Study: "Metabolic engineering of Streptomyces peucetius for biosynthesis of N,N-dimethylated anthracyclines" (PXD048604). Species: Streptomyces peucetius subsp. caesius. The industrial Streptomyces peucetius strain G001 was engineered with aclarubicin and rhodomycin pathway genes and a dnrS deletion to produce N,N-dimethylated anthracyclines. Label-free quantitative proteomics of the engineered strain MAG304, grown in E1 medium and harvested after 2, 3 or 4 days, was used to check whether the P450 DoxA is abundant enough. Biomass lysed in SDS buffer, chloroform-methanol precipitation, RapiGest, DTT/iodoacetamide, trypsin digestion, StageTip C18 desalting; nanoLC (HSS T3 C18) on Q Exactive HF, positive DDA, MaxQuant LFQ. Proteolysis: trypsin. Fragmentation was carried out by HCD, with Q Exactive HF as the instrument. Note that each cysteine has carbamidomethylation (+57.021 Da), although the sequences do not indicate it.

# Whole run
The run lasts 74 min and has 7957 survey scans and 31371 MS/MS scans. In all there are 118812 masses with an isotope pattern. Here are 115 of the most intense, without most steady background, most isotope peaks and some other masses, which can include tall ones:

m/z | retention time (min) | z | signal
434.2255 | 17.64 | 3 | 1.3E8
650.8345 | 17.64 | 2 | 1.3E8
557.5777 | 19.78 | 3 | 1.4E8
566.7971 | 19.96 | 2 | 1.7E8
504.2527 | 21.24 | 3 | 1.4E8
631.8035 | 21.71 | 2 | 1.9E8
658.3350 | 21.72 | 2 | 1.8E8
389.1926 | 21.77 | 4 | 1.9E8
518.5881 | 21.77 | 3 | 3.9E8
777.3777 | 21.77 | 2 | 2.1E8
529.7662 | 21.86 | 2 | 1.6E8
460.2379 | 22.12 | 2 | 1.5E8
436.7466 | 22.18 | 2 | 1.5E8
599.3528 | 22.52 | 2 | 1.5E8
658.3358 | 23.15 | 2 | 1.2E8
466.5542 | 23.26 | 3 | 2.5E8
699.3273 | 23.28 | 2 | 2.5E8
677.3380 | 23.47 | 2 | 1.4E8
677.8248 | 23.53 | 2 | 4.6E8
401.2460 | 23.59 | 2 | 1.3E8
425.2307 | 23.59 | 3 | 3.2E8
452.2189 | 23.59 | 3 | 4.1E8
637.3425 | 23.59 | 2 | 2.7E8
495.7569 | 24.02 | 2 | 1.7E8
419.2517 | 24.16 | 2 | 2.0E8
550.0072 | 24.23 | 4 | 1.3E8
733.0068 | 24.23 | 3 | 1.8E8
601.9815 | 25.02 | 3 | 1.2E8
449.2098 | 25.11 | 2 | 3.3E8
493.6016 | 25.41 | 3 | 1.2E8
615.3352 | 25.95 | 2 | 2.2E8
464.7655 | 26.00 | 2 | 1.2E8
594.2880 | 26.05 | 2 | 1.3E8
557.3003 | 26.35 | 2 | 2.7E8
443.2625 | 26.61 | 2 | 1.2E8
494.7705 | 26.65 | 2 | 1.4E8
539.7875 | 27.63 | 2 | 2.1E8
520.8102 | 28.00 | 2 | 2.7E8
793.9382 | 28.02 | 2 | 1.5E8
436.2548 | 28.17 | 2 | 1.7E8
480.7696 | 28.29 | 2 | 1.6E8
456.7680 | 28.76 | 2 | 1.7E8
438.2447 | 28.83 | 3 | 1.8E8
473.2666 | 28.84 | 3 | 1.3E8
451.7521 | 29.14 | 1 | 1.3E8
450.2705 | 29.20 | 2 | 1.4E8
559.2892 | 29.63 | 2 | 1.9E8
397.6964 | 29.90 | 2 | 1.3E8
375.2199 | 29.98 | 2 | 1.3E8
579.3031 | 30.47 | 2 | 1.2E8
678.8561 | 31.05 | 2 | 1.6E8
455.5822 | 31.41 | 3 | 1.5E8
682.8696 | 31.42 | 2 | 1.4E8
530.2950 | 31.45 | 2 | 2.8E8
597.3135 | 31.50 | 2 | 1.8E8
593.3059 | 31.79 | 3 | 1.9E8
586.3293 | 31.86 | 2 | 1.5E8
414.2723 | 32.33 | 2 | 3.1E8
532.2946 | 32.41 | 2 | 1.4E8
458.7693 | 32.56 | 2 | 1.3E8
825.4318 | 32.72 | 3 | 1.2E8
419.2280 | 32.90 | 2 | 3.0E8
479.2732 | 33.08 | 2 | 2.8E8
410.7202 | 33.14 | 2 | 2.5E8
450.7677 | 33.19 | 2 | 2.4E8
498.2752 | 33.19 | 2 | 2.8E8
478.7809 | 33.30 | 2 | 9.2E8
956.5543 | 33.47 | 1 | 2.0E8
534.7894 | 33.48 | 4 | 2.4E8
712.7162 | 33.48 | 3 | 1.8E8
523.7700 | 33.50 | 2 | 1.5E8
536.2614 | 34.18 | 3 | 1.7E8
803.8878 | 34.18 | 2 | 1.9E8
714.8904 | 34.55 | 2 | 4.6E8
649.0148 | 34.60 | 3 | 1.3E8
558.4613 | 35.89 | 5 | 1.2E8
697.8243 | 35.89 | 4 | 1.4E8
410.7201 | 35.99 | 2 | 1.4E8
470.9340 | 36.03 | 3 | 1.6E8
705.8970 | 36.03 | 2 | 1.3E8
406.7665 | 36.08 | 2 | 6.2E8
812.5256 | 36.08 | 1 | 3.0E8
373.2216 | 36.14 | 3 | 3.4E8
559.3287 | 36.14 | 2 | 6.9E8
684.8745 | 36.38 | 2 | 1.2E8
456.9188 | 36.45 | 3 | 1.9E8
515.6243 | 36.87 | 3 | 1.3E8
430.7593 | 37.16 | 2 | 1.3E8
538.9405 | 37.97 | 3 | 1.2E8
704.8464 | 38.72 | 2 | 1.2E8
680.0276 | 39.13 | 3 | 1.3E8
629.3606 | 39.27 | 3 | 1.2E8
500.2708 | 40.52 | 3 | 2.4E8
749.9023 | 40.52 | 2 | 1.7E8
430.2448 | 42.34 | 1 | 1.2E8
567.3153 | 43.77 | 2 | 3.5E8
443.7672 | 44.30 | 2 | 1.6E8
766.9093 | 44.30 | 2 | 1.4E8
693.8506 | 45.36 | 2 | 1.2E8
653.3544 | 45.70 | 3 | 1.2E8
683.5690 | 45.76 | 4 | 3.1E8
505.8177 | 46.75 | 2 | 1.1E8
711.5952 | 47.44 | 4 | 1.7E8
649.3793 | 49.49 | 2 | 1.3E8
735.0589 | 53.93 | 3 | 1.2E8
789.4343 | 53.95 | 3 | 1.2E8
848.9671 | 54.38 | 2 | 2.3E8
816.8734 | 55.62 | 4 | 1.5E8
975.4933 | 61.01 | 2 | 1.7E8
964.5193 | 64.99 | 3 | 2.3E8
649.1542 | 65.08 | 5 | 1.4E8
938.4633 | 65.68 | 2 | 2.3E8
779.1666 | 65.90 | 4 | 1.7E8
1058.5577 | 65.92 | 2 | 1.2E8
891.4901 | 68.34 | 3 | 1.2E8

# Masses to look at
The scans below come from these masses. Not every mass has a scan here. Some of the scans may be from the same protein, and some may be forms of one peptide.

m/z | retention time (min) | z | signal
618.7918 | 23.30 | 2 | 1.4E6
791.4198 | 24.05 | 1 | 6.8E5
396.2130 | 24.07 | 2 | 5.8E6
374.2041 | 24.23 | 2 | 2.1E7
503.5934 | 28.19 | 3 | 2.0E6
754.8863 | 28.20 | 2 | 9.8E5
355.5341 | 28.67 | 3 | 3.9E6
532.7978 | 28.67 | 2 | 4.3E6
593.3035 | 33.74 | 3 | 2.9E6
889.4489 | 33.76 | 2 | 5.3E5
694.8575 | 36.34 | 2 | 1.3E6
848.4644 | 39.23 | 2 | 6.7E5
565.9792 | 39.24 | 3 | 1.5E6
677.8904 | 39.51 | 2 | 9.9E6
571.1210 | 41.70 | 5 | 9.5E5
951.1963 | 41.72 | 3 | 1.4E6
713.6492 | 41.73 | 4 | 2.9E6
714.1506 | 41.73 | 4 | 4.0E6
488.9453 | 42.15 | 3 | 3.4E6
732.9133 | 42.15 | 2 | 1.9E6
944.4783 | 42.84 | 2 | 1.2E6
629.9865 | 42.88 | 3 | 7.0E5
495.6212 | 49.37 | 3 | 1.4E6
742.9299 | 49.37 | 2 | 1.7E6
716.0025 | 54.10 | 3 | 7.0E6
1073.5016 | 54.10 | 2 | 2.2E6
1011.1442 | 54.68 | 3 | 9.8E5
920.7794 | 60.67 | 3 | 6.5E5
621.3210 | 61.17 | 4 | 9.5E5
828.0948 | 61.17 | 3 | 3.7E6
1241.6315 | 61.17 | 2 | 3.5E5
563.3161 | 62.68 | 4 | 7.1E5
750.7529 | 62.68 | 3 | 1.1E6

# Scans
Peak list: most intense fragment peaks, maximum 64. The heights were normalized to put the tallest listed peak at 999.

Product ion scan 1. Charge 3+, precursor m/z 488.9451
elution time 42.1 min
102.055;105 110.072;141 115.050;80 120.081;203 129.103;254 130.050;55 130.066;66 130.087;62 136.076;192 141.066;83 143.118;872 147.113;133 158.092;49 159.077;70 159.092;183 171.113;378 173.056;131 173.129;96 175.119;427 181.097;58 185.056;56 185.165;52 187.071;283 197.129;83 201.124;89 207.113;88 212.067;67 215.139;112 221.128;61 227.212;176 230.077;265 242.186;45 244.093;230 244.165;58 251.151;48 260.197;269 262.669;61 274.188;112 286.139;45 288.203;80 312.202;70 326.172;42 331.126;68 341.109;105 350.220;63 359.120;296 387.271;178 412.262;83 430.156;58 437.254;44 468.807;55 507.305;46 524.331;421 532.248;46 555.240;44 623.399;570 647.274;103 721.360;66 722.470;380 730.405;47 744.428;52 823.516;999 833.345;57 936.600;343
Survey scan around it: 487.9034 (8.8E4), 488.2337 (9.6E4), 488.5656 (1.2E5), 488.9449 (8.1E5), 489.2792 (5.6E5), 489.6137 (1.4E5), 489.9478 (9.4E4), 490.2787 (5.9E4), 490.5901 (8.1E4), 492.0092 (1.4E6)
Matched peaks:
175.119 y1 +R
274.188 y2 +V
387.271 y3 +L
524.331 y4 +H
262.669 y4++
623.399 y5 +V
312.202 y5++
722.470 y6 +V
823.516 y7 +T
412.262 y7++
936.600 y8 +I
468.807 y8++
171.113 b2 +VA
286.139 b3 +D
158.092 y1-NH3
507.305 y4-NH3
143.118 a2
115.050 internal-GG
159.077 internal-AD-CO
173.056 internal-DG
173.129 internal-TV-CO
187.071 internal-AD
197.129 internal-IT-H2O
201.124 internal-TV
215.139 internal-IT
230.077 internal-DGG
244.093 internal-ADG
251.151 internal-HL
350.220 internal-VHL
359.120 internal-DGGE
437.254 internal-TVVH
102.055 E immonium
110.072 H immonium
Candidate peptides:
* VADGGEITVVHLVR (confidence 99%)

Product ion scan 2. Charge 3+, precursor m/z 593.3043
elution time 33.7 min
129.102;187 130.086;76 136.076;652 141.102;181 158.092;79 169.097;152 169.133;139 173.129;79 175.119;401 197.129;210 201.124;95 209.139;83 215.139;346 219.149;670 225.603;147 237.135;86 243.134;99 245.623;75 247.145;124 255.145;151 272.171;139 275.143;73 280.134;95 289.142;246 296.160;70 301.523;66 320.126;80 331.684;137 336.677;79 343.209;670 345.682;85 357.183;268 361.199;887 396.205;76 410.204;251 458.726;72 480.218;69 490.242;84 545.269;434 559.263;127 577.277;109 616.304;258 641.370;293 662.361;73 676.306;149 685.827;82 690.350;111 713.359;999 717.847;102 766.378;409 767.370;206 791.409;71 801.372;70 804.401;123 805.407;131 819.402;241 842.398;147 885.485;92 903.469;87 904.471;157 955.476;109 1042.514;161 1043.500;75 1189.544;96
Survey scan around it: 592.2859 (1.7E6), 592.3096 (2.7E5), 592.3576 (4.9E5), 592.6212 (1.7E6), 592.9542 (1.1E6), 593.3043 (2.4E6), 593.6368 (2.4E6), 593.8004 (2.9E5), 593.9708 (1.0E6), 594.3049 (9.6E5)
Matched peaks:
175.119 y1 +R
272.171 y2 +P
343.209 y3 +A
545.269 y5 +SD
616.304 y6 +A
713.359 y7 +P
357.183 y7++
842.398 y8 +E
955.476 y9 +L
1042.514 y10 +S
717.847 y14++
766.378 y15++ +P
247.145 b2 +FV
158.092 y1-NH3
255.145 y2-NH3
805.407 b8-H2O
219.149 a2
141.102 internal-PA-CO
169.097 internal-PA
169.133 internal-VP-CO
173.129 internal-SL-CO
197.129 internal-VP
201.124 internal-SL
215.139 internal-LE-CO
243.134 internal-LE
296.160 internal-PPT
480.218 internal-PTGHS
490.242 internal-PPTGH
577.277 internal-PPTGHS
Candidate peptides:
* FVPPTGHSLEPASDAPR (confidence 99%)

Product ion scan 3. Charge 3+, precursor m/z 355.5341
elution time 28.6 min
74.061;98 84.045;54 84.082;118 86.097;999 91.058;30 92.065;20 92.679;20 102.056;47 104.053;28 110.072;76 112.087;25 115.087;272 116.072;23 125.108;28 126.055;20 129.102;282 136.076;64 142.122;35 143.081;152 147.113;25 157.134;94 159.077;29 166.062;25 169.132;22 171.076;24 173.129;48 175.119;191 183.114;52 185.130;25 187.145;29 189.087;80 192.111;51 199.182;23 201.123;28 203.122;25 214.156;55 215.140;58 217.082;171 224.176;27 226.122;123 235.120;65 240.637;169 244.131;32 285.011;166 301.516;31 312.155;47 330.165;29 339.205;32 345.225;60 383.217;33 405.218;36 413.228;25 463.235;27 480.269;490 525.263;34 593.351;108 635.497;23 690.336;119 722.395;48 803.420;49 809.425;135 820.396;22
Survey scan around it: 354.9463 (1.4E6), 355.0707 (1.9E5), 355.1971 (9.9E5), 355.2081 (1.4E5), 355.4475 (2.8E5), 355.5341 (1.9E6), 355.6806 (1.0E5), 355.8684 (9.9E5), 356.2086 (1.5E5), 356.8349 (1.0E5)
Matched peaks:
175.119 y1 +R
383.217 y3 +HA
192.111 y3++
480.269 y4 +P
240.637 y4++
593.351 y5 +L
722.395 y6 +E
809.425 y7 +S
405.218 y7++
143.081 b2 +AA
115.087 a2
157.134 internal-AL-CO
173.129 internal-LS-CO
183.114 internal-LS-H2O
185.130 internal-AL
189.087 internal-SE-CO
201.123 internal-LS
217.082 internal-SE
235.120 internal-PH
312.155 internal-LSE-H2O
330.165 internal-LSE
84.045 E-H2O immonium
86.097 L/I immonium
102.056 E immonium
110.072 H immonium
112.087 R-NH3 immonium
Candidate peptides:
* AALSELPHAR (confidence 99%)
Protein: Tyrosine--tRNA ligase (tyrS, A0ABY6I6N4)

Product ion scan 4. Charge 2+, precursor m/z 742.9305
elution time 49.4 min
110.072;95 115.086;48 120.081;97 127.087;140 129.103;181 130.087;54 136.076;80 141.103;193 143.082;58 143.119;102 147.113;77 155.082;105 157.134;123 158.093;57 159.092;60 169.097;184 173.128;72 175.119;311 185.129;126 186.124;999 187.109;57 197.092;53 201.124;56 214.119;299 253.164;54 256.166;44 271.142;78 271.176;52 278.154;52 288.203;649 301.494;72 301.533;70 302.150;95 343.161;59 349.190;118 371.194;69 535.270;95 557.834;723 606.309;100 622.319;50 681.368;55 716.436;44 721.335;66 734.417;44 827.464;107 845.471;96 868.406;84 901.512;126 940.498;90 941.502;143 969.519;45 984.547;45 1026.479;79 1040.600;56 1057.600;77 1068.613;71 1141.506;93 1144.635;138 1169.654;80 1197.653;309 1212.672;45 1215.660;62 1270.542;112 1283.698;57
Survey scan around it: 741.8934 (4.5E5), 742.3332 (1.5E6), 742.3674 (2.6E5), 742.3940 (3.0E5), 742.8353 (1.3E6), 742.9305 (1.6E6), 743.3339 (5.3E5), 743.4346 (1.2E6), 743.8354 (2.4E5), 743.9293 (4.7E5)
Matched peaks:
175.119 y1 +R
288.203 y2 +L
716.436 y6
845.471 y7 +E
557.834 y9++ +IR
185.129 b2 +AL
256.166 b3 +A
371.194 b4 +D
1068.613 b10
1197.653 b11 +E
158.093 y1-NH3
271.176 y2-NH3
827.464 y7-H2O
984.547 y8-NH3
1212.672 y10-NH3
1283.698 y11-NH3
157.134 a2
1169.654 a11
734.417 precursor-NH3++
Candidate peptides:
* ALADIRESIVELR (confidence 99%)
Probable second peptide in the scan: NVEDGTFDAWAMK [z=2] - y1 147.113, b2 214.119, y2 278.154, b3 343.161, y3 349.190, y4 535.270, y5 606.309, y6 721.335, y7 868.406, y9 1026.479, y10 1141.506, y11 1270.542

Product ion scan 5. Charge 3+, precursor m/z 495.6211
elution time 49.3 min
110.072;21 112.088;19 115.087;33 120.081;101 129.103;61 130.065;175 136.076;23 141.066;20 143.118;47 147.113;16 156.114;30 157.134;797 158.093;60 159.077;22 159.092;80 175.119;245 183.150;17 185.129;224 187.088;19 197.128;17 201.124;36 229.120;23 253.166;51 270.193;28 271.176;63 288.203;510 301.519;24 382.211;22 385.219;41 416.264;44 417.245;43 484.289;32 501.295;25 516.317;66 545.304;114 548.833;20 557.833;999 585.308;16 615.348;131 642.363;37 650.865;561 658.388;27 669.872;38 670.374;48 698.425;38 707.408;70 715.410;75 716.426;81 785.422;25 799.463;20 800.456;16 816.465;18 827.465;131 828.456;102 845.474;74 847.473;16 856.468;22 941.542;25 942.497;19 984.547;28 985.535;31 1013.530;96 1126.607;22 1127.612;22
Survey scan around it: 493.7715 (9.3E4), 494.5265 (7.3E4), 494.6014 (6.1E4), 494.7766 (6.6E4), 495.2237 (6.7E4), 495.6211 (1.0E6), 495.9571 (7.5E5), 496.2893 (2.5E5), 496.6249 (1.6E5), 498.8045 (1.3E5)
Same neutral mass as scan 4, at another charge and at about the same time. Shared peaks include scan 4's b2, y1, y2, y6, y7 and y9++.
Matched peaks:
175.119 y1 +R
288.203 y2 +L
417.245 y3 +E
516.317 y4 +V
716.426 y6 +SI
845.474 y7 +E
501.295 y8++ +R
557.833 y9++ +I
615.348 y10++ +D
650.865 y11++ +A
707.408 y12++ +L
185.129 b2 +AL
158.093 y1-NH3
270.193 y2-H2O
271.176 y2-NH3
698.425 y6-H2O
827.465 y7-H2O
828.456 y7-NH3
984.547 y8-NH3
548.833 y9-H2O++
157.134 a2
201.124 internal-SI
229.120 internal-DI
385.219 internal-DIR
112.088 R-NH3 immonium
Candidate peptides:
* ALADIRESIVELR (confidence 99%)

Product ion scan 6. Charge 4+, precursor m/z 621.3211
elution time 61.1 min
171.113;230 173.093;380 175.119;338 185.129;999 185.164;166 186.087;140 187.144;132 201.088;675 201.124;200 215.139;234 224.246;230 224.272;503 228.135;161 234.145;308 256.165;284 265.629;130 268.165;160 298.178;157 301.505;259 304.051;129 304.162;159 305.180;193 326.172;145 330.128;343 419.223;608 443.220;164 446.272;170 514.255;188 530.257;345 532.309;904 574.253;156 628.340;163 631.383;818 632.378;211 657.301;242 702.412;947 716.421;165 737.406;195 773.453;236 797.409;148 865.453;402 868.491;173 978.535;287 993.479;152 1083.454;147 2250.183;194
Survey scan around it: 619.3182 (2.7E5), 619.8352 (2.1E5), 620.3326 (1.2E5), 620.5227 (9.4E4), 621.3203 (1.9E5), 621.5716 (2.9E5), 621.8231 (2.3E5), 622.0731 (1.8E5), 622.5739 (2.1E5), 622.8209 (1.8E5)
Matched peaks:
234.145 y2 +SK
305.180 y3 +A
419.223 y4 +N
532.309 y5 +I
631.383 y6 +V
702.412 y7 +A
773.453 y8 +A
185.129 b2 +AL
256.165 b3 +A
514.255 b5 +EE
171.113 internal-AV
173.093 internal-AE-CO
186.087 internal-NA
187.144 internal-LT-CO
201.088 internal-AE
215.139 internal-LT
228.135 internal-IN
330.128 internal-AEE
Candidate peptides:
* ALAEELTTLVHGADQCAAVINASK (confidence 90%)
Protein: Tyrosine--tRNA ligase (tyrS, A0ABY6I6N4)

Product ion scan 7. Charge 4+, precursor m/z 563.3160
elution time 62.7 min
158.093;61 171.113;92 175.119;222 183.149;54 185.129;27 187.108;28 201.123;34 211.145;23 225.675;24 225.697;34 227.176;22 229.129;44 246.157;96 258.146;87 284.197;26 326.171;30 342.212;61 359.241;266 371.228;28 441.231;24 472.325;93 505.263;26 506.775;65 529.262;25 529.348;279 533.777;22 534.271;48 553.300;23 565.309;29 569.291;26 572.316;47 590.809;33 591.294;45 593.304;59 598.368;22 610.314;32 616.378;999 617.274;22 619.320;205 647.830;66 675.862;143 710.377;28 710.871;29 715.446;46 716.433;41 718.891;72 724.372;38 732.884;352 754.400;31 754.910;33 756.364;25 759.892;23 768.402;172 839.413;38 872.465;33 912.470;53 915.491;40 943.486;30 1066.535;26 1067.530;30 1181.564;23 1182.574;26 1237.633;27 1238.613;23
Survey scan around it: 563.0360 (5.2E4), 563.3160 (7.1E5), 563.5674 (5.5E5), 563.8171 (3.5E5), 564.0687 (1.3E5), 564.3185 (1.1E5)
Matched peaks:
175.119 y1 +R
246.157 y2 +A
359.241 y3 +L
472.325 y4 +I
529.348 y5 +G
616.378 y6 +S
715.446 y7 +V
171.113 b2 +GL
284.197 b3 +L
593.304 b6 +DGH
756.364 b7 +Y
912.470 b8 +R
505.263 b9++ +P
1237.633 b11 +LD
619.320 b11++
675.862 b12++ +L
732.884 b13++ +N
768.402 b14++ +A
158.093 y1-NH3
229.129 y2-NH3
342.212 y3-NH3
598.368 y6-H2O
610.314 b11-H2O++
724.372 b13-NH3++
759.892 b14-NH3++
565.309 a6
183.149 internal-PL-CO
185.129 internal-LA
187.108 internal-VS
211.145 internal-PL
227.176 internal-LL
258.146 internal-AVS
326.171 internal-PLD
371.228 internal-SGIL
553.300 internal-PLDLN
Candidate peptides:
* GLLDGHYRPLDLNAVSGILAR (confidence 99%)
Protein: ATP-dependent 6-phosphofructokinase (pfkA, A0ABY6IBV3)

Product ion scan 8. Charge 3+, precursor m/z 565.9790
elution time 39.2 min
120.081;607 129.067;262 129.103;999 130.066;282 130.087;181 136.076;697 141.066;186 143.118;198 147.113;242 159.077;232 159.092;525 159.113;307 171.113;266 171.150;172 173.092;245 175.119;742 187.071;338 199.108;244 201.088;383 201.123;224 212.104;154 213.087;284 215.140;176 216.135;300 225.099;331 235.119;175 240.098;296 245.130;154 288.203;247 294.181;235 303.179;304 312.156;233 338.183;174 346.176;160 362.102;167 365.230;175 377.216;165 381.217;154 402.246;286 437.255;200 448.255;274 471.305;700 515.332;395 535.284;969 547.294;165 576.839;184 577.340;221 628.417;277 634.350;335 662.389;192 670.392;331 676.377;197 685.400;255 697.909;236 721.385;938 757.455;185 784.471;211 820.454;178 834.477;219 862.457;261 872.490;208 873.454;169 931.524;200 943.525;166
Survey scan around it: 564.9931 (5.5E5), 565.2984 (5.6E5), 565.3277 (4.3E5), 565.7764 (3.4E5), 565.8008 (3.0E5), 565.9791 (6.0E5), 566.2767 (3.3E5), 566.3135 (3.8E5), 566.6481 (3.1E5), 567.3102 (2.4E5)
Matched peaks:
175.119 y1 +R
377.216 y3 +TT
448.255 y4 +A
535.284 y5 +S
634.350 y6 +V
721.385 y7 +S
834.477 y8 +L
365.230 b3 +KVH
676.377 b6 +PDV
862.457 b7 +W
312.156 internal-PDV
159.092 W immonium
Candidate peptides:
* KVHPDVWLSVSATTR (confidence 99%)
Protein: Guanylate kinase (gmk, A0ABY6I4Z2)

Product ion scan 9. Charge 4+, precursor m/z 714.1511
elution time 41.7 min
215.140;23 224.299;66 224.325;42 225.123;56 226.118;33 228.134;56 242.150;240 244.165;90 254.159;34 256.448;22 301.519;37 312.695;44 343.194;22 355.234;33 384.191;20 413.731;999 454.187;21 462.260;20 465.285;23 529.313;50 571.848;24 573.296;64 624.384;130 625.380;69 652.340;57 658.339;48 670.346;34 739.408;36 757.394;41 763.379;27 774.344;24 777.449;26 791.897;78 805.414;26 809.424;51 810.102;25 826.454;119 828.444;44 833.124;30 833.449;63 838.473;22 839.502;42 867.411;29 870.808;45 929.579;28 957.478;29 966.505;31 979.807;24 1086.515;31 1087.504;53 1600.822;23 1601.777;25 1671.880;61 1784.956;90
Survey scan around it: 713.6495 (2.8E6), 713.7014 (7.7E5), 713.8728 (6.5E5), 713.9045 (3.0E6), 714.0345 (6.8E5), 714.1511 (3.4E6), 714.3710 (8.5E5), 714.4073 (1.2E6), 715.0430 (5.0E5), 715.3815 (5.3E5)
Matched peaks:
573.296 y5
826.454 y7 +PR
413.731 y7++
763.379 y15++
791.897 y16++ +G
809.424 y24+++
833.124 y25+++ +A
870.808 y26+++ +L
242.150 b2 +LQ
355.234 b3 +L
529.313 b10++
225.123 b2-NH3
465.285 b5-H2O
254.159 internal-RP
652.340 internal-PRPTAE
Candidate peptides:
* LQLAGHRPLALVGGATGQIGDPRPTAER via the M+2 peak (confidence 90%)
Protein: Tyrosine--tRNA ligase (tyrS, A0ABY6I6N4)

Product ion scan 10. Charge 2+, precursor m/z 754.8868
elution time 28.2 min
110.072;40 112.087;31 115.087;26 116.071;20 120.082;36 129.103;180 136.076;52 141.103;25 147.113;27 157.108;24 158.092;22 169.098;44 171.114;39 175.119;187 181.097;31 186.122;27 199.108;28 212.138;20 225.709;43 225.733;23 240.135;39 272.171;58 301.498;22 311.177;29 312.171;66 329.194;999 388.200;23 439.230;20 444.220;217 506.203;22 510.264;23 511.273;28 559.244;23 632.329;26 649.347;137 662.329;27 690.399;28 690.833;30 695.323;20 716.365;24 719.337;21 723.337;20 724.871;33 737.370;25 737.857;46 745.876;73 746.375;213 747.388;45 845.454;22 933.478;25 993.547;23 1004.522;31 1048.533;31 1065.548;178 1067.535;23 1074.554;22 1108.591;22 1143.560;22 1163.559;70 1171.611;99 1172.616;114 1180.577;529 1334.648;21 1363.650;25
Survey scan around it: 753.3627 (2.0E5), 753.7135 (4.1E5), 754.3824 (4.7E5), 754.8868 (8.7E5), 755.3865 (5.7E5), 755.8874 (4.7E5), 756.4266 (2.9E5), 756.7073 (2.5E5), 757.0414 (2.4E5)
Matched peaks:
175.119 y1 +R
272.171 y2 +P
329.194 y3 +G
444.220 y4 +D
559.244 y5 +D
662.329 y11++
690.833 y12++ +G
186.122 b2 +KG
1065.548 b9
1180.577 b10 +D
1334.648 b12 +GP
157.108 y1-H2O
158.092 y1-NH3
312.171 y3-NH3
1143.560 y10-NH3
1363.650 y12-NH3
169.098 b2-NH3
388.200 b4-H2O
1048.533 b9-NH3
1163.559 b10-NH3
745.876 precursor-H2O++
746.375 precursor-NH3++
112.087 R-NH3 immonium
120.082 F immonium
136.076 Y immonium
Candidate peptides:
* KGYGQFIRDDGPR (confidence 99%)
Protein: Phospho-N-acetylmuramoyl-pentapeptide-transferase (mraY, A0ABY6I3R7)

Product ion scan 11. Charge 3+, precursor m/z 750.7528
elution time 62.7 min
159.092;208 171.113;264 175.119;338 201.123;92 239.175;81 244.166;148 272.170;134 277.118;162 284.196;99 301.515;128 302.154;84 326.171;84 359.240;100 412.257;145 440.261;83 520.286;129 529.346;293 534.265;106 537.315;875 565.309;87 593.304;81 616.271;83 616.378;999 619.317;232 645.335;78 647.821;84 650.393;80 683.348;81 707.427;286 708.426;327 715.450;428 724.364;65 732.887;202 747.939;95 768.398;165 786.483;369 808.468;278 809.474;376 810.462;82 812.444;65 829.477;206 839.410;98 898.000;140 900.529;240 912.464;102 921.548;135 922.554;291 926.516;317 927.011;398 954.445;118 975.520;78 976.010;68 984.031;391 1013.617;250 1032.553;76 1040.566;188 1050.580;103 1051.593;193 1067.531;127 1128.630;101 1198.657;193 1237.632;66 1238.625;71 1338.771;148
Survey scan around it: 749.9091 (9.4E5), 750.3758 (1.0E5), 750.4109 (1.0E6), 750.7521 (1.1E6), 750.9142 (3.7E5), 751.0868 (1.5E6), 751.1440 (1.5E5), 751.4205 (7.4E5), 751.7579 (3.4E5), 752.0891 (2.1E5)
Same neutral mass as scan 7, at another charge and at about the same time. The peaks in common include scan 7's b11++, b13++, b14++, y1, y3, y5, y6 and y7.
Matched peaks:
175.119 y1 +R
359.240 y3 +LA
529.346 y5 +GI
616.378 y6 +S
715.450 y7 +V
786.483 y8 +A
900.529 y9 +N
1013.617 y10 +L
1128.630 y11 +D
1338.771 y13 +PL
747.939 y14++ +R
829.477 y15++ +Y
898.000 y16++ +H
926.516 y17++ +G
984.031 y18++ +D
1040.566 y19++ +L
171.113 b2 +GL
284.196 b3 +L
593.304 b6 +DGH
912.464 b8 +YR
1237.632 b11 +PLD
619.317 b11++
732.887 b13++ +LN
768.398 b14++ +A
975.520 y18-NH3++
724.364 b13-NH3++
565.309 a6
326.171 internal-PLD
927.011 y17++ M+1
1238.625 b11 M+1
Candidate peptides:
* GLLDGHYRPLDLNAVSGILAR (confidence 99%)
Protein: ATP-dependent 6-phosphofructokinase (pfkA, A0ABY6IBV3)
Probable second peptide in the scan: LGMFELTGLPPAPR [z=2] - y2 272.170, b3 302.154, y4 440.261, y5 537.315, y8 808.468, y9 921.548

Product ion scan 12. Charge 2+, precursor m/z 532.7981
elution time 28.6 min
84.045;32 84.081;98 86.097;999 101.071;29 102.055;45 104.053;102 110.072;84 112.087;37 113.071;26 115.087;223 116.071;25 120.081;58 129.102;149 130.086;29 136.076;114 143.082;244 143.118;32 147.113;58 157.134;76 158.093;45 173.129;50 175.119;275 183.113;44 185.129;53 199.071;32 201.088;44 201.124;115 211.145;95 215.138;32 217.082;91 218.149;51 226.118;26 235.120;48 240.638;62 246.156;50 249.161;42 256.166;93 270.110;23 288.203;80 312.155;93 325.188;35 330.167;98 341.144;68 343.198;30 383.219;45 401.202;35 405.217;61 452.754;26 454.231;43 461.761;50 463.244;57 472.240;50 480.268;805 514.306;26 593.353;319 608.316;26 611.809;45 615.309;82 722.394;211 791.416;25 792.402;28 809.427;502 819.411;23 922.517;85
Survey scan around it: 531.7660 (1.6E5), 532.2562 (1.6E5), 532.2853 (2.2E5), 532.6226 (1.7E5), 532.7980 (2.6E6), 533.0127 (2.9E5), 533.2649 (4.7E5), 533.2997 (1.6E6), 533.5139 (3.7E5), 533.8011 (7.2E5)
The same neutral mass as scan 3, at another charge and at about the same time. Shared peaks include that scan's b2, y1, y3, y4, y5, y6, y7 and y7++.
Matched peaks:
175.119 y1 +R
246.156 y2 +A
383.219 y3 +H
480.268 y4 +P
593.353 y5 +L
722.394 y6 +E
809.427 y7 +S
405.217 y7++
922.517 y8 +L
461.761 y8++
143.082 b2 +AA
256.166 b3 +L
343.198 b4 +S
472.240 b5 +E
158.093 y1-NH3
463.244 y4-NH3
791.416 y7-H2O
792.402 y7-NH3
452.754 y8-H2O++
325.188 b4-H2O
454.231 b5-H2O
115.087 a2
157.134 internal-AL-CO
173.129 internal-LS-CO
183.113 internal-LS-H2O
185.129 internal-AL
199.071 internal-SE-H2O
201.124 internal-LS
211.145 internal-LP
217.082 internal-SE
235.120 internal-PH
312.155 internal-LSE-H2O
330.167 internal-LSE
401.202 internal-ALSE
84.045 E-H2O immonium
86.097 L/I immonium
102.055 E immonium
110.072 H immonium
112.087 R-NH3 immonium
Candidate peptides:
* AALSELPHAR (confidence 99%)
Protein: Tyrosine--tRNA ligase (tyrS, A0ABY6I6N4)

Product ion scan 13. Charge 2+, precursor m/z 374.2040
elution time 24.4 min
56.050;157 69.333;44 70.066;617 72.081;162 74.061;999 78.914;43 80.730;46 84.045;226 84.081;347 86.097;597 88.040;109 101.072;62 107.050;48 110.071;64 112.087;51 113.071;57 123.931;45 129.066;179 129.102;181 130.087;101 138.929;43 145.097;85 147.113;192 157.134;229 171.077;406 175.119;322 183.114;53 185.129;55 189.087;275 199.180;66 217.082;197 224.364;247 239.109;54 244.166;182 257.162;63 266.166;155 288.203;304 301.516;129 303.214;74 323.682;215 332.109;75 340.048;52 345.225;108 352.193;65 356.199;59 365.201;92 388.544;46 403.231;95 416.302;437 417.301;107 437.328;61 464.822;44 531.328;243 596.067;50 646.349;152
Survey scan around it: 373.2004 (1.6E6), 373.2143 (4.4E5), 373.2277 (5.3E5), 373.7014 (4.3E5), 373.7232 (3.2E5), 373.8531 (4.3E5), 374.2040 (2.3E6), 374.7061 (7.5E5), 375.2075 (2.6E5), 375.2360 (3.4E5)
Matched peaks:
175.119 y1 +R
288.203 y2 +L
345.225 y3 +G
531.328 y5 +VS
266.166 y5++
217.082 b2 +SE
257.162 y5-H2O++
189.087 a2
365.201 precursor-H2O++
72.081 V immonium
84.045 E-H2O immonium
86.097 L/I immonium
112.087 R-NH3 immonium
Candidate peptides:
* SEVSGLR (confidence 50%)
* anything else (confidence 50%)

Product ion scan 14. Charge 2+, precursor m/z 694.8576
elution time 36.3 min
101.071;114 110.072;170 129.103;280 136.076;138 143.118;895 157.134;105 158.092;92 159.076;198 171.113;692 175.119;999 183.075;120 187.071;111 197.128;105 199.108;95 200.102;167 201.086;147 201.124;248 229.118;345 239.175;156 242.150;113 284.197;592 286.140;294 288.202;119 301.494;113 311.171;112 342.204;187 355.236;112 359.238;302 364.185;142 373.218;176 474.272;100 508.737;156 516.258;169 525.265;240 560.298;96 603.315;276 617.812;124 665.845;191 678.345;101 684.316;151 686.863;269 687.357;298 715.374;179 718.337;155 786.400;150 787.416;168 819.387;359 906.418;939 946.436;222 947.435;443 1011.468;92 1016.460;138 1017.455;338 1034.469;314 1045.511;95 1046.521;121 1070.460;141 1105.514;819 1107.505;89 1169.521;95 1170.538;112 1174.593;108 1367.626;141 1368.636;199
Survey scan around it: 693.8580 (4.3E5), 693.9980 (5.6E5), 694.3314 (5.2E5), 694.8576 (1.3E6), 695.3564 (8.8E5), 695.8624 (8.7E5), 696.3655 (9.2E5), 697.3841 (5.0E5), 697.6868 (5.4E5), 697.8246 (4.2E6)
Matched peaks:
175.119 y1 +R
288.202 y2 +L
359.238 y3 +A
474.272 y4 +D
603.315 y5 +E
718.337 y6 +D
819.387 y7 +T
906.418 y8 +S
1034.469 y9 +Q
1105.514 y10 +A
171.113 b2 +GL
284.197 b3 +I
355.236 b4 +A
786.400 b8
158.092 y1-NH3
1016.460 y9-H2O
1017.455 y9-NH3
508.737 y9-H2O++
143.118 a2
159.076 internal-DA-CO
187.071 internal-DA
200.102 internal-AQ
101.071 Q immonium
Candidate peptides:
* GLIAQSTDEDALR (confidence 99%)
Protein: Tyrosine--tRNA ligase (tyrS, A0ABY6I6N4)
Probable second peptide in the scan: EVLVCAGAVDTPR [z=2] - b2 229.118, b3 342.204, y3 373.218, y7 715.374, y9 946.436, y10 1045.511

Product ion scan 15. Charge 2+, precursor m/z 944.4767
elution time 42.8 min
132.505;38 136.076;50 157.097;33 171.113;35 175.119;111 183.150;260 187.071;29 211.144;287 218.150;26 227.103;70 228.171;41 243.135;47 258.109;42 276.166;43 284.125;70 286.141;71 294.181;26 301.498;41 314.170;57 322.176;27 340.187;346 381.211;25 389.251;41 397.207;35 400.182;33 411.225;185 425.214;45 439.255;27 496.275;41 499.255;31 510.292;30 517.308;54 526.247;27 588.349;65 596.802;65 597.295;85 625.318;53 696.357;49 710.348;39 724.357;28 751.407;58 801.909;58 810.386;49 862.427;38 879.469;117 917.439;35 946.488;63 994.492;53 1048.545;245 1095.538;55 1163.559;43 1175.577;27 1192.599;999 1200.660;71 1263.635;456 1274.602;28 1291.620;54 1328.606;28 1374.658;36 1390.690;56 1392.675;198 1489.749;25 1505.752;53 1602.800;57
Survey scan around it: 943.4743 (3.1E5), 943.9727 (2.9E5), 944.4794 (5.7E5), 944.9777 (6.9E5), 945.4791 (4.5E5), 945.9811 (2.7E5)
Matched peaks:
175.119 y1 +R
276.166 y2 +T
389.251 y3 +I
517.308 y5 +GA
588.349 y6 +A
751.407 y7 +Y
879.469 y8 +Q
994.492 y9 +D
1095.538 y10 +T
1192.599 y11 +P
596.802 y11++
1263.635 y12 +A
1392.675 y13 +E
1505.752 y14 +L
1602.800 y15 +P
801.909 y15++
157.097 b2 +VG
286.141 b3 +E
496.275 b5 +PL
625.318 b6 +E
696.357 b7 +A
1175.577 y11-NH3
1374.658 y13-H2O
183.150 internal-PL-CO
187.071 internal-GE
211.144 internal-PL
227.103 internal-EP
243.135 internal-LE
284.125 internal-GEP
314.170 internal-LEA
322.176 internal-EPL-H2O
340.187 internal-EPL
397.207 internal-GEPL
411.225 internal-PLEA
136.076 Y immonium
Candidate peptides:
* VGEPLEAPTDQYAGAITR (confidence 99%)

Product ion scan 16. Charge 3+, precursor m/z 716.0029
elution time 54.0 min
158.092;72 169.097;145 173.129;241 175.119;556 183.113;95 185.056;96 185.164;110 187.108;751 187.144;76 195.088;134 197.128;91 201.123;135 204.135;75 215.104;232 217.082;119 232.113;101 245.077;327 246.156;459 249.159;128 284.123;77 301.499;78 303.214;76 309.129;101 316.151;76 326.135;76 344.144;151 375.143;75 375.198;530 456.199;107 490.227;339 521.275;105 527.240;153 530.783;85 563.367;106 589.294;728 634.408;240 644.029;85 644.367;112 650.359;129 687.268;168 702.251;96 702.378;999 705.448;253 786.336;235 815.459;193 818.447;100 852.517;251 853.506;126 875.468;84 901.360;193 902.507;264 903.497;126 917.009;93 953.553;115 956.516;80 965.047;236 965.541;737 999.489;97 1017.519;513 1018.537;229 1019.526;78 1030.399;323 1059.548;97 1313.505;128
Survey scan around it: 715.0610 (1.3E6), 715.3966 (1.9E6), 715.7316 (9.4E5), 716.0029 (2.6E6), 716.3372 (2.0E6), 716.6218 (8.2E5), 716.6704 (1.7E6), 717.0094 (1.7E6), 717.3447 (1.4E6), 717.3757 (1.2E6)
Matched peaks:
175.119 y1 +R
246.156 y2 +A
375.198 y3 +E
490.227 y4 +D
589.294 y5 +V
702.378 y6 +L
815.459 y7 +I
902.507 y8 +S
1017.519 y9 +D
195.088 b2 +GH
309.129 b3 +N
456.199 b4 +F
527.240 b5 +A
687.268 b6 +C
786.336 b7 +V
901.360 b8 +D
1030.399 b9 +E
158.092 y1-NH3
1313.505 b12-H2O
173.129 internal-SI-CO
183.113 internal-SI-H2O
187.108 internal-VD-CO
201.123 internal-SI
215.104 internal-VD
217.082 internal-DE-CO
245.077 internal-DE
316.151 internal-DSI
326.135 internal-VDE-H2O
344.144 internal-VDE
Candidate peptides:
* GHNFACVDEVDSILVDEAR (confidence 99%)

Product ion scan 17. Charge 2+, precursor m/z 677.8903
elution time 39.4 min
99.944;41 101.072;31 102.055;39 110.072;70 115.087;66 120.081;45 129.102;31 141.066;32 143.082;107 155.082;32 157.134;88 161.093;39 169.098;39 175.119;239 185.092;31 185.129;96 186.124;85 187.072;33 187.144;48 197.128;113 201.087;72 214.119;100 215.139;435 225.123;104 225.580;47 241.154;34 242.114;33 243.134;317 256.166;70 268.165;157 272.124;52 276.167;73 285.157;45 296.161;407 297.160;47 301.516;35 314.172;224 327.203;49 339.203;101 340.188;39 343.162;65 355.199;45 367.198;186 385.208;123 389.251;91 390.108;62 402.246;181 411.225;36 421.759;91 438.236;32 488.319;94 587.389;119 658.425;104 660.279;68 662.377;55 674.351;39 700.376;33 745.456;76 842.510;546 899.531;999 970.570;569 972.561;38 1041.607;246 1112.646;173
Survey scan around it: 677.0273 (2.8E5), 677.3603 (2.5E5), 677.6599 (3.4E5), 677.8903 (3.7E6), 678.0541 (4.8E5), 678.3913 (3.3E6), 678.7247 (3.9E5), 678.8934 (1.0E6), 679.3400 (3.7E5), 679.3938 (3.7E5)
Matched peaks:
175.119 y1 +R
276.167 y2 +T
389.251 y3 +I
488.319 y4 +V
587.389 y5 +V
658.425 y6 +A
745.456 y7 +S
842.510 y8 +P
421.759 y8++
899.531 y9 +G
970.570 y10 +A
1041.607 y11 +A
1112.646 y12 +A
243.134 b2 +EL
314.172 b3 +A
385.208 b4 +A
225.123 b2-H2O
296.161 b3-H2O
367.198 b4-H2O
438.236 b5-H2O
102.055 a1
215.139 a2
115.087 internal-AA-CO
143.082 internal-AA
155.082 internal-GP
157.134 internal-LA-CO
185.092 internal-PS
185.129 internal-LA
214.119 internal-AAA
242.114 internal-GPS
256.166 internal-LAA
327.203 internal-LAAA
355.199 internal-PSAV
Candidate peptides:
* ELAAAGPSAVVITR (confidence 99%)

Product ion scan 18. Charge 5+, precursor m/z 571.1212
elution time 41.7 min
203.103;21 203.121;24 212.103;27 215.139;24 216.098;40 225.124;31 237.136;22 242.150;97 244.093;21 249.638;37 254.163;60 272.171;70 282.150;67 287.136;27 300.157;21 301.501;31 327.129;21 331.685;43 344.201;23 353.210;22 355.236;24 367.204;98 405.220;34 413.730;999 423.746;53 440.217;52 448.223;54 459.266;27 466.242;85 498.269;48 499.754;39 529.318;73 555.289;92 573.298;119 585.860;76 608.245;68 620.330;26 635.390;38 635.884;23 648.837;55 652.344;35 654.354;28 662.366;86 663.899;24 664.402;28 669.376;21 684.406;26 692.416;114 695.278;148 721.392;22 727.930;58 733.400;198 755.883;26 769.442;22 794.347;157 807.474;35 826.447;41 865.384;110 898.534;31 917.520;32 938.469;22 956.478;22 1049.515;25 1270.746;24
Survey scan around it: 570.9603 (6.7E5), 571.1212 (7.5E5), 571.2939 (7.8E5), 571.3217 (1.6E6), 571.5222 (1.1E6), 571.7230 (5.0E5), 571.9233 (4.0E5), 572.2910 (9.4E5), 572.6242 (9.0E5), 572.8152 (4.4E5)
Matched peaks:
573.298 y5
826.447 y7 +PR
413.730 y7++
499.754 y9++ +GD
620.330 y11++ +QI
648.837 y12++ +G
242.150 b2 +LQ
355.236 b3 +L
529.318 b10++
353.210 b10+++
585.860 b11++ +L
635.390 b12++ +V
663.899 b13++ +G
692.416 b14++ +G
727.930 b15++ +A
287.136 y2-NH3
555.289 y5-H2O
405.220 y7-NH3++
225.124 b2-NH3
769.442 b16-H2O++
254.163 internal-RP
652.344 internal-PRPTAE
664.402 b13++ M+1
Candidate peptides:
* LQLAGHRPLALVGGATGQIGDPRPTAER (confidence 90%)
Protein: Tyrosine--tRNA ligase (tyrS, A0ABY6I6N4)
Probable second peptide in the scan: HGASLPVAIAVSCSADR [z=3] - b5 466.242, y5 608.245, b7 662.366, y6 695.278, b8 733.400, y7 794.347, y8 865.384, b10 917.520

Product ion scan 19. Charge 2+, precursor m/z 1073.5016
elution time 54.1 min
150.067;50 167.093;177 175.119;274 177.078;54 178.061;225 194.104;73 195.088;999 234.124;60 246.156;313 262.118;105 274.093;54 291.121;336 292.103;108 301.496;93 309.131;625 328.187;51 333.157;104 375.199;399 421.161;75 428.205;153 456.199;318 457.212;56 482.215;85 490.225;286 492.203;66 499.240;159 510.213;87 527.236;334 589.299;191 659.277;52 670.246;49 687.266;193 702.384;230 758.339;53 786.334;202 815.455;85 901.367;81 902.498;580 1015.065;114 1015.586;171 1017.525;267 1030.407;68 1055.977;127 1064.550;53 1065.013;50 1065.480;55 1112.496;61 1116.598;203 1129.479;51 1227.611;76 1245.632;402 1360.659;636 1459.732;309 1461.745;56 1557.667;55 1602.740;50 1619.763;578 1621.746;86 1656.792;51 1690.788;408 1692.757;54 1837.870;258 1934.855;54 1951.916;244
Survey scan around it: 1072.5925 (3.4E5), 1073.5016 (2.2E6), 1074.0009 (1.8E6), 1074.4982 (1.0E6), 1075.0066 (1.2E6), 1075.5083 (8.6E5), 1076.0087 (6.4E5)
Same neutral mass as scan 16, in a different charge state and at about the same time. Recurring here: scan 16's y2, y3, y4, y5, y6, y7, y8 and y9.
Matched peaks:
175.119 y1 +R
246.156 y2 +A
375.199 y3 +E
490.225 y4 +D
589.299 y5 +V
702.384 y6 +L
815.455 y7 +I
902.498 y8 +S
1017.525 y9 +D
1116.598 y10 +V
1245.632 y11 +E
1360.659 y12 +D
1459.732 y13 +V
1619.763 y14 +C
1690.788 y15 +A
1837.870 y16 +F
1951.916 y17 +N
195.088 b2 +GH
309.131 b3 +N
456.199 b4 +F
527.236 b5 +A
687.266 b6 +C
786.334 b7 +V
901.367 b8 +D
1030.407 b9 +E
1129.479 b10 +V
1656.792 b15
1227.611 y11-H2O
1602.740 y14-NH3
1934.855 y17-NH3
177.078 b2-H2O
291.121 b3-H2O
292.103 b3-NH3
510.213 b5-NH3
670.246 b6-NH3
167.093 a2
428.205 a4
499.240 a5
659.277 a6
758.339 a7
234.124 internal-NF-CO
262.118 internal-NF
328.187 internal-LVD
333.157 internal-NFA
Candidate peptides:
* GHNFACVDEVDSILVDEAR (confidence 99%)

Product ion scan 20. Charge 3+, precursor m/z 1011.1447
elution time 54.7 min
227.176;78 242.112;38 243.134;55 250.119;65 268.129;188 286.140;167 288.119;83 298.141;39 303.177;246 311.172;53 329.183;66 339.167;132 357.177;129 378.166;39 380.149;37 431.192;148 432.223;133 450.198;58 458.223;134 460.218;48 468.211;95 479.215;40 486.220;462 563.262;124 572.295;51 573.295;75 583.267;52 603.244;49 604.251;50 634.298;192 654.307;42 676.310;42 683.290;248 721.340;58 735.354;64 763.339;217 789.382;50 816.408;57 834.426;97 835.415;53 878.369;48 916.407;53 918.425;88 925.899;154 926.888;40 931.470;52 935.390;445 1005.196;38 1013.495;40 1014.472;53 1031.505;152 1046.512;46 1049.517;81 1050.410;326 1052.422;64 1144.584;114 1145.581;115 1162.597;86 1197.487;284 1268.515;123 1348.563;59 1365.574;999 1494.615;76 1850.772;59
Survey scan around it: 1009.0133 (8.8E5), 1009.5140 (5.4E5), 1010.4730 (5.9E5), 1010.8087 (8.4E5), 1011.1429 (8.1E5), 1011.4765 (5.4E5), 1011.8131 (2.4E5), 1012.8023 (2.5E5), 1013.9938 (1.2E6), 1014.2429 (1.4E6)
Matched peaks:
303.177 y2 +QR
432.223 y3 +E
563.262 y4 +M
634.298 y5 +A
763.339 y6 +E
878.369 y7 +D
935.390 y8 +G
1050.410 y9 +D
1197.487 y10 +F
1268.515 y11 +A
1365.574 y12 +P
683.290 y12++
1494.615 y13 +E
227.176 b2 +LL
572.295 b5 +ETD
735.354 b6 +Y
834.426 b7 +V
1049.517 b9 +NT
1162.597 b10 +I
1348.563 y12-NH3
816.408 b7-H2O
1031.505 b9-H2O
1144.584 b10-H2O
1145.581 b10-NH3
243.134 internal-LE
288.119 internal-SAE
298.141 internal-AEP
311.172 internal-NTI-H2O
329.183 internal-NTI
378.166 internal-DYV
431.192 internal-PAFD
479.215 internal-TDYV
603.244 internal-PAFDGD
573.295 b5 M+1
604.251 internal-PAFDGD M+1
Candidate peptides:
* LLETDYVNTIP[+15.9949]TSAEPAFDGDEAMEQR via the M+3 peak (confidence 90%)

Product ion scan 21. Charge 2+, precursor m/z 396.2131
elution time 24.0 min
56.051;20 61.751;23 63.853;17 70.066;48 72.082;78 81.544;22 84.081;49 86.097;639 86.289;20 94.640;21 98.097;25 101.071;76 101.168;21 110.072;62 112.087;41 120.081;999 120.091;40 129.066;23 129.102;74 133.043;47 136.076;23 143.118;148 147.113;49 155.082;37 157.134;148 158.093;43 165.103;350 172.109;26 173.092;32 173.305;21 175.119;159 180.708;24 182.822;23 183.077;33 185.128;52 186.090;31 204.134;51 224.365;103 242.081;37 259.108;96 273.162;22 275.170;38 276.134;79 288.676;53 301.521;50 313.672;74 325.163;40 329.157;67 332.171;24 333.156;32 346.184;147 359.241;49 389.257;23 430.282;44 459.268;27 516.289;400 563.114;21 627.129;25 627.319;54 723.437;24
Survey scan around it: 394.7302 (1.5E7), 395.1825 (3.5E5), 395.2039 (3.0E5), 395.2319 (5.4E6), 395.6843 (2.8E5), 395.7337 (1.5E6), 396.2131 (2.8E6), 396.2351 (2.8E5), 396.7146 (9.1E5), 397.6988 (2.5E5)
Matched peaks:
175.119 y1 +R
346.184 y3 +GN
459.268 y4 +I
516.289 y5 +G
276.134 b2 +FQ
333.156 b3 +G
158.093 y1-NH3
329.157 y3-NH3
627.319 y6-NH3
259.108 b2-NH3
86.097 L/I immonium
101.071 Q immonium
112.087 R-NH3 immonium
120.081 F immonium
Candidate peptides:
* FQGIGNR (confidence 90%)
Protein: ATP-dependent 6-phosphofructokinase (pfkA, A0ABY6IBV3)

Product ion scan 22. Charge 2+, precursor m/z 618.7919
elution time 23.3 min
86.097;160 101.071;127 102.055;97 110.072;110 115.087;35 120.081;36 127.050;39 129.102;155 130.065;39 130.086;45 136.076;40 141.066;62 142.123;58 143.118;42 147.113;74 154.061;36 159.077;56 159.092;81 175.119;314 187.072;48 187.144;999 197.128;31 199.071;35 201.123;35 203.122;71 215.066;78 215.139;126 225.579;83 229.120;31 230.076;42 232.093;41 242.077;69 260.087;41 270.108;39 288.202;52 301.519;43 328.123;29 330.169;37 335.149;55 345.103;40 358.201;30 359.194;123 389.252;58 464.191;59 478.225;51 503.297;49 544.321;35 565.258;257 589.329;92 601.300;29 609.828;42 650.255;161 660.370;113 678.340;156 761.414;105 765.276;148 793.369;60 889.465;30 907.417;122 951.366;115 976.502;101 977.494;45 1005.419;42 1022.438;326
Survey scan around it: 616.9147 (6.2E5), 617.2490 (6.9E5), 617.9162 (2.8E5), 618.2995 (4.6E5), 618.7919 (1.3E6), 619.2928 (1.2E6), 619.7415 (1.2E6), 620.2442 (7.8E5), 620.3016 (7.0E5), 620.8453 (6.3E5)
Matched peaks:
175.119 y1 +R
478.225 y4 +STD
565.258 y5 +S
678.340 y6 +I
793.369 y7 +D
907.417 y8 +N
1022.438 y9 +D
215.139 b2 +TI
330.169 b3 +D
1005.419 y9-NH3
197.128 b2-H2O
187.144 a2
201.123 internal-IS
229.120 internal-ID
230.076 internal-DN
345.103 internal-DND
86.097 L/I immonium
Candidate peptides:
* TIDNDISSTDR (confidence 99%)
Protein: ATP-dependent 6-phosphofructokinase (pfkA, A0ABY6IBV3)

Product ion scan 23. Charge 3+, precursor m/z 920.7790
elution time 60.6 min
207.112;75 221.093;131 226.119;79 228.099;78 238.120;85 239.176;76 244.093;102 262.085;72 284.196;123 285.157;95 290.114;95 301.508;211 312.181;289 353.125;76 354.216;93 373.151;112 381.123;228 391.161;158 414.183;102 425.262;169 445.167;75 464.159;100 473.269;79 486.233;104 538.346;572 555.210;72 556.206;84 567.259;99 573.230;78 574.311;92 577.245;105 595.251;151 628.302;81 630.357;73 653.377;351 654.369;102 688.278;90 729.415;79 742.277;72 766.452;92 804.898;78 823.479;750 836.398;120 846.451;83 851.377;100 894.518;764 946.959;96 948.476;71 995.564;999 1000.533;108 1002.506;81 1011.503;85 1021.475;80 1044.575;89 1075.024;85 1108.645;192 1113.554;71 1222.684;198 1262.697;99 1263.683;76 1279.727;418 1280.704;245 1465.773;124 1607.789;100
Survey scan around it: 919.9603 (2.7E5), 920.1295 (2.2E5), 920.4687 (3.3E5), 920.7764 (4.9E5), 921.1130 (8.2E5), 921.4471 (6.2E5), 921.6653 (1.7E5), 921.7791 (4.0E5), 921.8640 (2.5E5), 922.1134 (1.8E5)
Matched peaks:
312.181 y2 +HR
425.262 y3 +I
538.346 y4 +L
653.377 y5 +D
766.452 y6 +L
823.479 y7 +G
894.518 y8 +A
995.564 y9 +T
1108.645 y10 +L
1222.684 y11 +N
1279.727 y12 +G
1465.773 y13 +W
221.093 b2 +YG
381.123 b3 +C
595.251 b5 +TL
851.377 b7 +QQ
1262.697 y12-NH3
946.959 y18-NH3++
1075.024 y20-NH3++
464.159 b4-H2O
577.245 b5-H2O
353.125 a3
567.259 a5
244.093 internal-DQ
262.085 internal-CT
285.157 internal-GNL
Candidate peptides:
* YGCTLQQGGSDQWGNLTAGLDLIHR (confidence 99%)
Protein: Tyrosine--tRNA ligase (tyrS, A0ABY6I6N4)

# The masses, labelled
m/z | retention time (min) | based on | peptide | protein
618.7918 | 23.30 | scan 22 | TIDNDISSTDR | pfkA
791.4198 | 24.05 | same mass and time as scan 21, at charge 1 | FQGIGNR | pfkA
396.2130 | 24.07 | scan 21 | FQGIGNR | pfkA
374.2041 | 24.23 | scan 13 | SEVSGLR (only a guess) | -
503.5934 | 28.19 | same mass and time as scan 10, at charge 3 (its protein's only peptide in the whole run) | KGYGQFIRDDGPR | mraY (rests on one peptide)
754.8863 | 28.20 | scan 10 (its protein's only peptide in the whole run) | KGYGQFIRDDGPR | mraY (rests on one peptide)
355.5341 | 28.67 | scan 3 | AALSELPHAR | tyrS
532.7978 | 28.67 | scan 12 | AALSELPHAR | tyrS
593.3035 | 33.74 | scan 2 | FVPPTGHSLEPASDAPR | -
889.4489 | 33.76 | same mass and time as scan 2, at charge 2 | FVPPTGHSLEPASDAPR | -
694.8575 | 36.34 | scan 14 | GLIAQSTDEDALR | tyrS
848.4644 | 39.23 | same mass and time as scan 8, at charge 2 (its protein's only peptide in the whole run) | KVHPDVWLSVSATTR | gmk (rests on one peptide)
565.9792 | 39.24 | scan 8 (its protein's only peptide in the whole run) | KVHPDVWLSVSATTR | gmk (rests on one peptide)
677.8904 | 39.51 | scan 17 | ELAAAGPSAVVITR | -
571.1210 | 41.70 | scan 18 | LQLAGHRPLALVGGATGQIGDPRPTAER | tyrS
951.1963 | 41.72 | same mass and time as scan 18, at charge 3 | LQLAGHRPLALVGGATGQIGDPRPTAER | tyrS
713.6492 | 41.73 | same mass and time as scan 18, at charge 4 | LQLAGHRPLALVGGATGQIGDPRPTAER | tyrS
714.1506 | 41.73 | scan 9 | LQLAGHRPLALVGGATGQIGDPRPTAER via the M+2 peak | tyrS
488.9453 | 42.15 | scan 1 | VADGGEITVVHLVR | -
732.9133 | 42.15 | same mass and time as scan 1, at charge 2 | VADGGEITVVHLVR | -
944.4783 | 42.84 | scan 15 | VGEPLEAPTDQYAGAITR | -
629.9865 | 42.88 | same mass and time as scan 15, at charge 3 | VGEPLEAPTDQYAGAITR | -
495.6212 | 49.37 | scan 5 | ALADIRESIVELR | -
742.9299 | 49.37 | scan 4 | ALADIRESIVELR | -
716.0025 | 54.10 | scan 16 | GHNFACVDEVDSILVDEAR | -
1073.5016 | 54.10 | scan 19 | GHNFACVDEVDSILVDEAR | -
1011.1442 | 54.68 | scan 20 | LLETDYVNTIP[+15.9949]TSAEPAFDGDEAMEQR via the M+3 peak | -
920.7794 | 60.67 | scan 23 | YGCTLQQGGSDQWGNLTAGLDLIHR | tyrS
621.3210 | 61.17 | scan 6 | ALAEELTTLVHGADQCAAVINASK | tyrS
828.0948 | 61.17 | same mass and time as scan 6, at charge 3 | ALAEELTTLVHGADQCAAVINASK | tyrS
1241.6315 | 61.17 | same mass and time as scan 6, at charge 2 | ALAEELTTLVHGADQCAAVINASK | tyrS
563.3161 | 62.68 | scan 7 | GLLDGHYRPLDLNAVSGILAR | pfkA
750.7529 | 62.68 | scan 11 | GLLDGHYRPLDLNAVSGILAR | pfkA

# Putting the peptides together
- Scans 3, 6, 9, 12, 14, 18 and 23: 5 peptides of Tyrosine--tRNA ligase (tyrS, A0ABY6I6N4). These scans cover residues 12-24, 59-86, 185-209, 298-321 and 339-348 of its 422 residues.
- Scans 7, 11, 21 and 22: 3 peptides of ATP-dependent 6-phosphofructokinase (pfkA, A0ABY6IBV3). These scans cover residues 43-63, 125-135 and 246-252 of its 341 residues.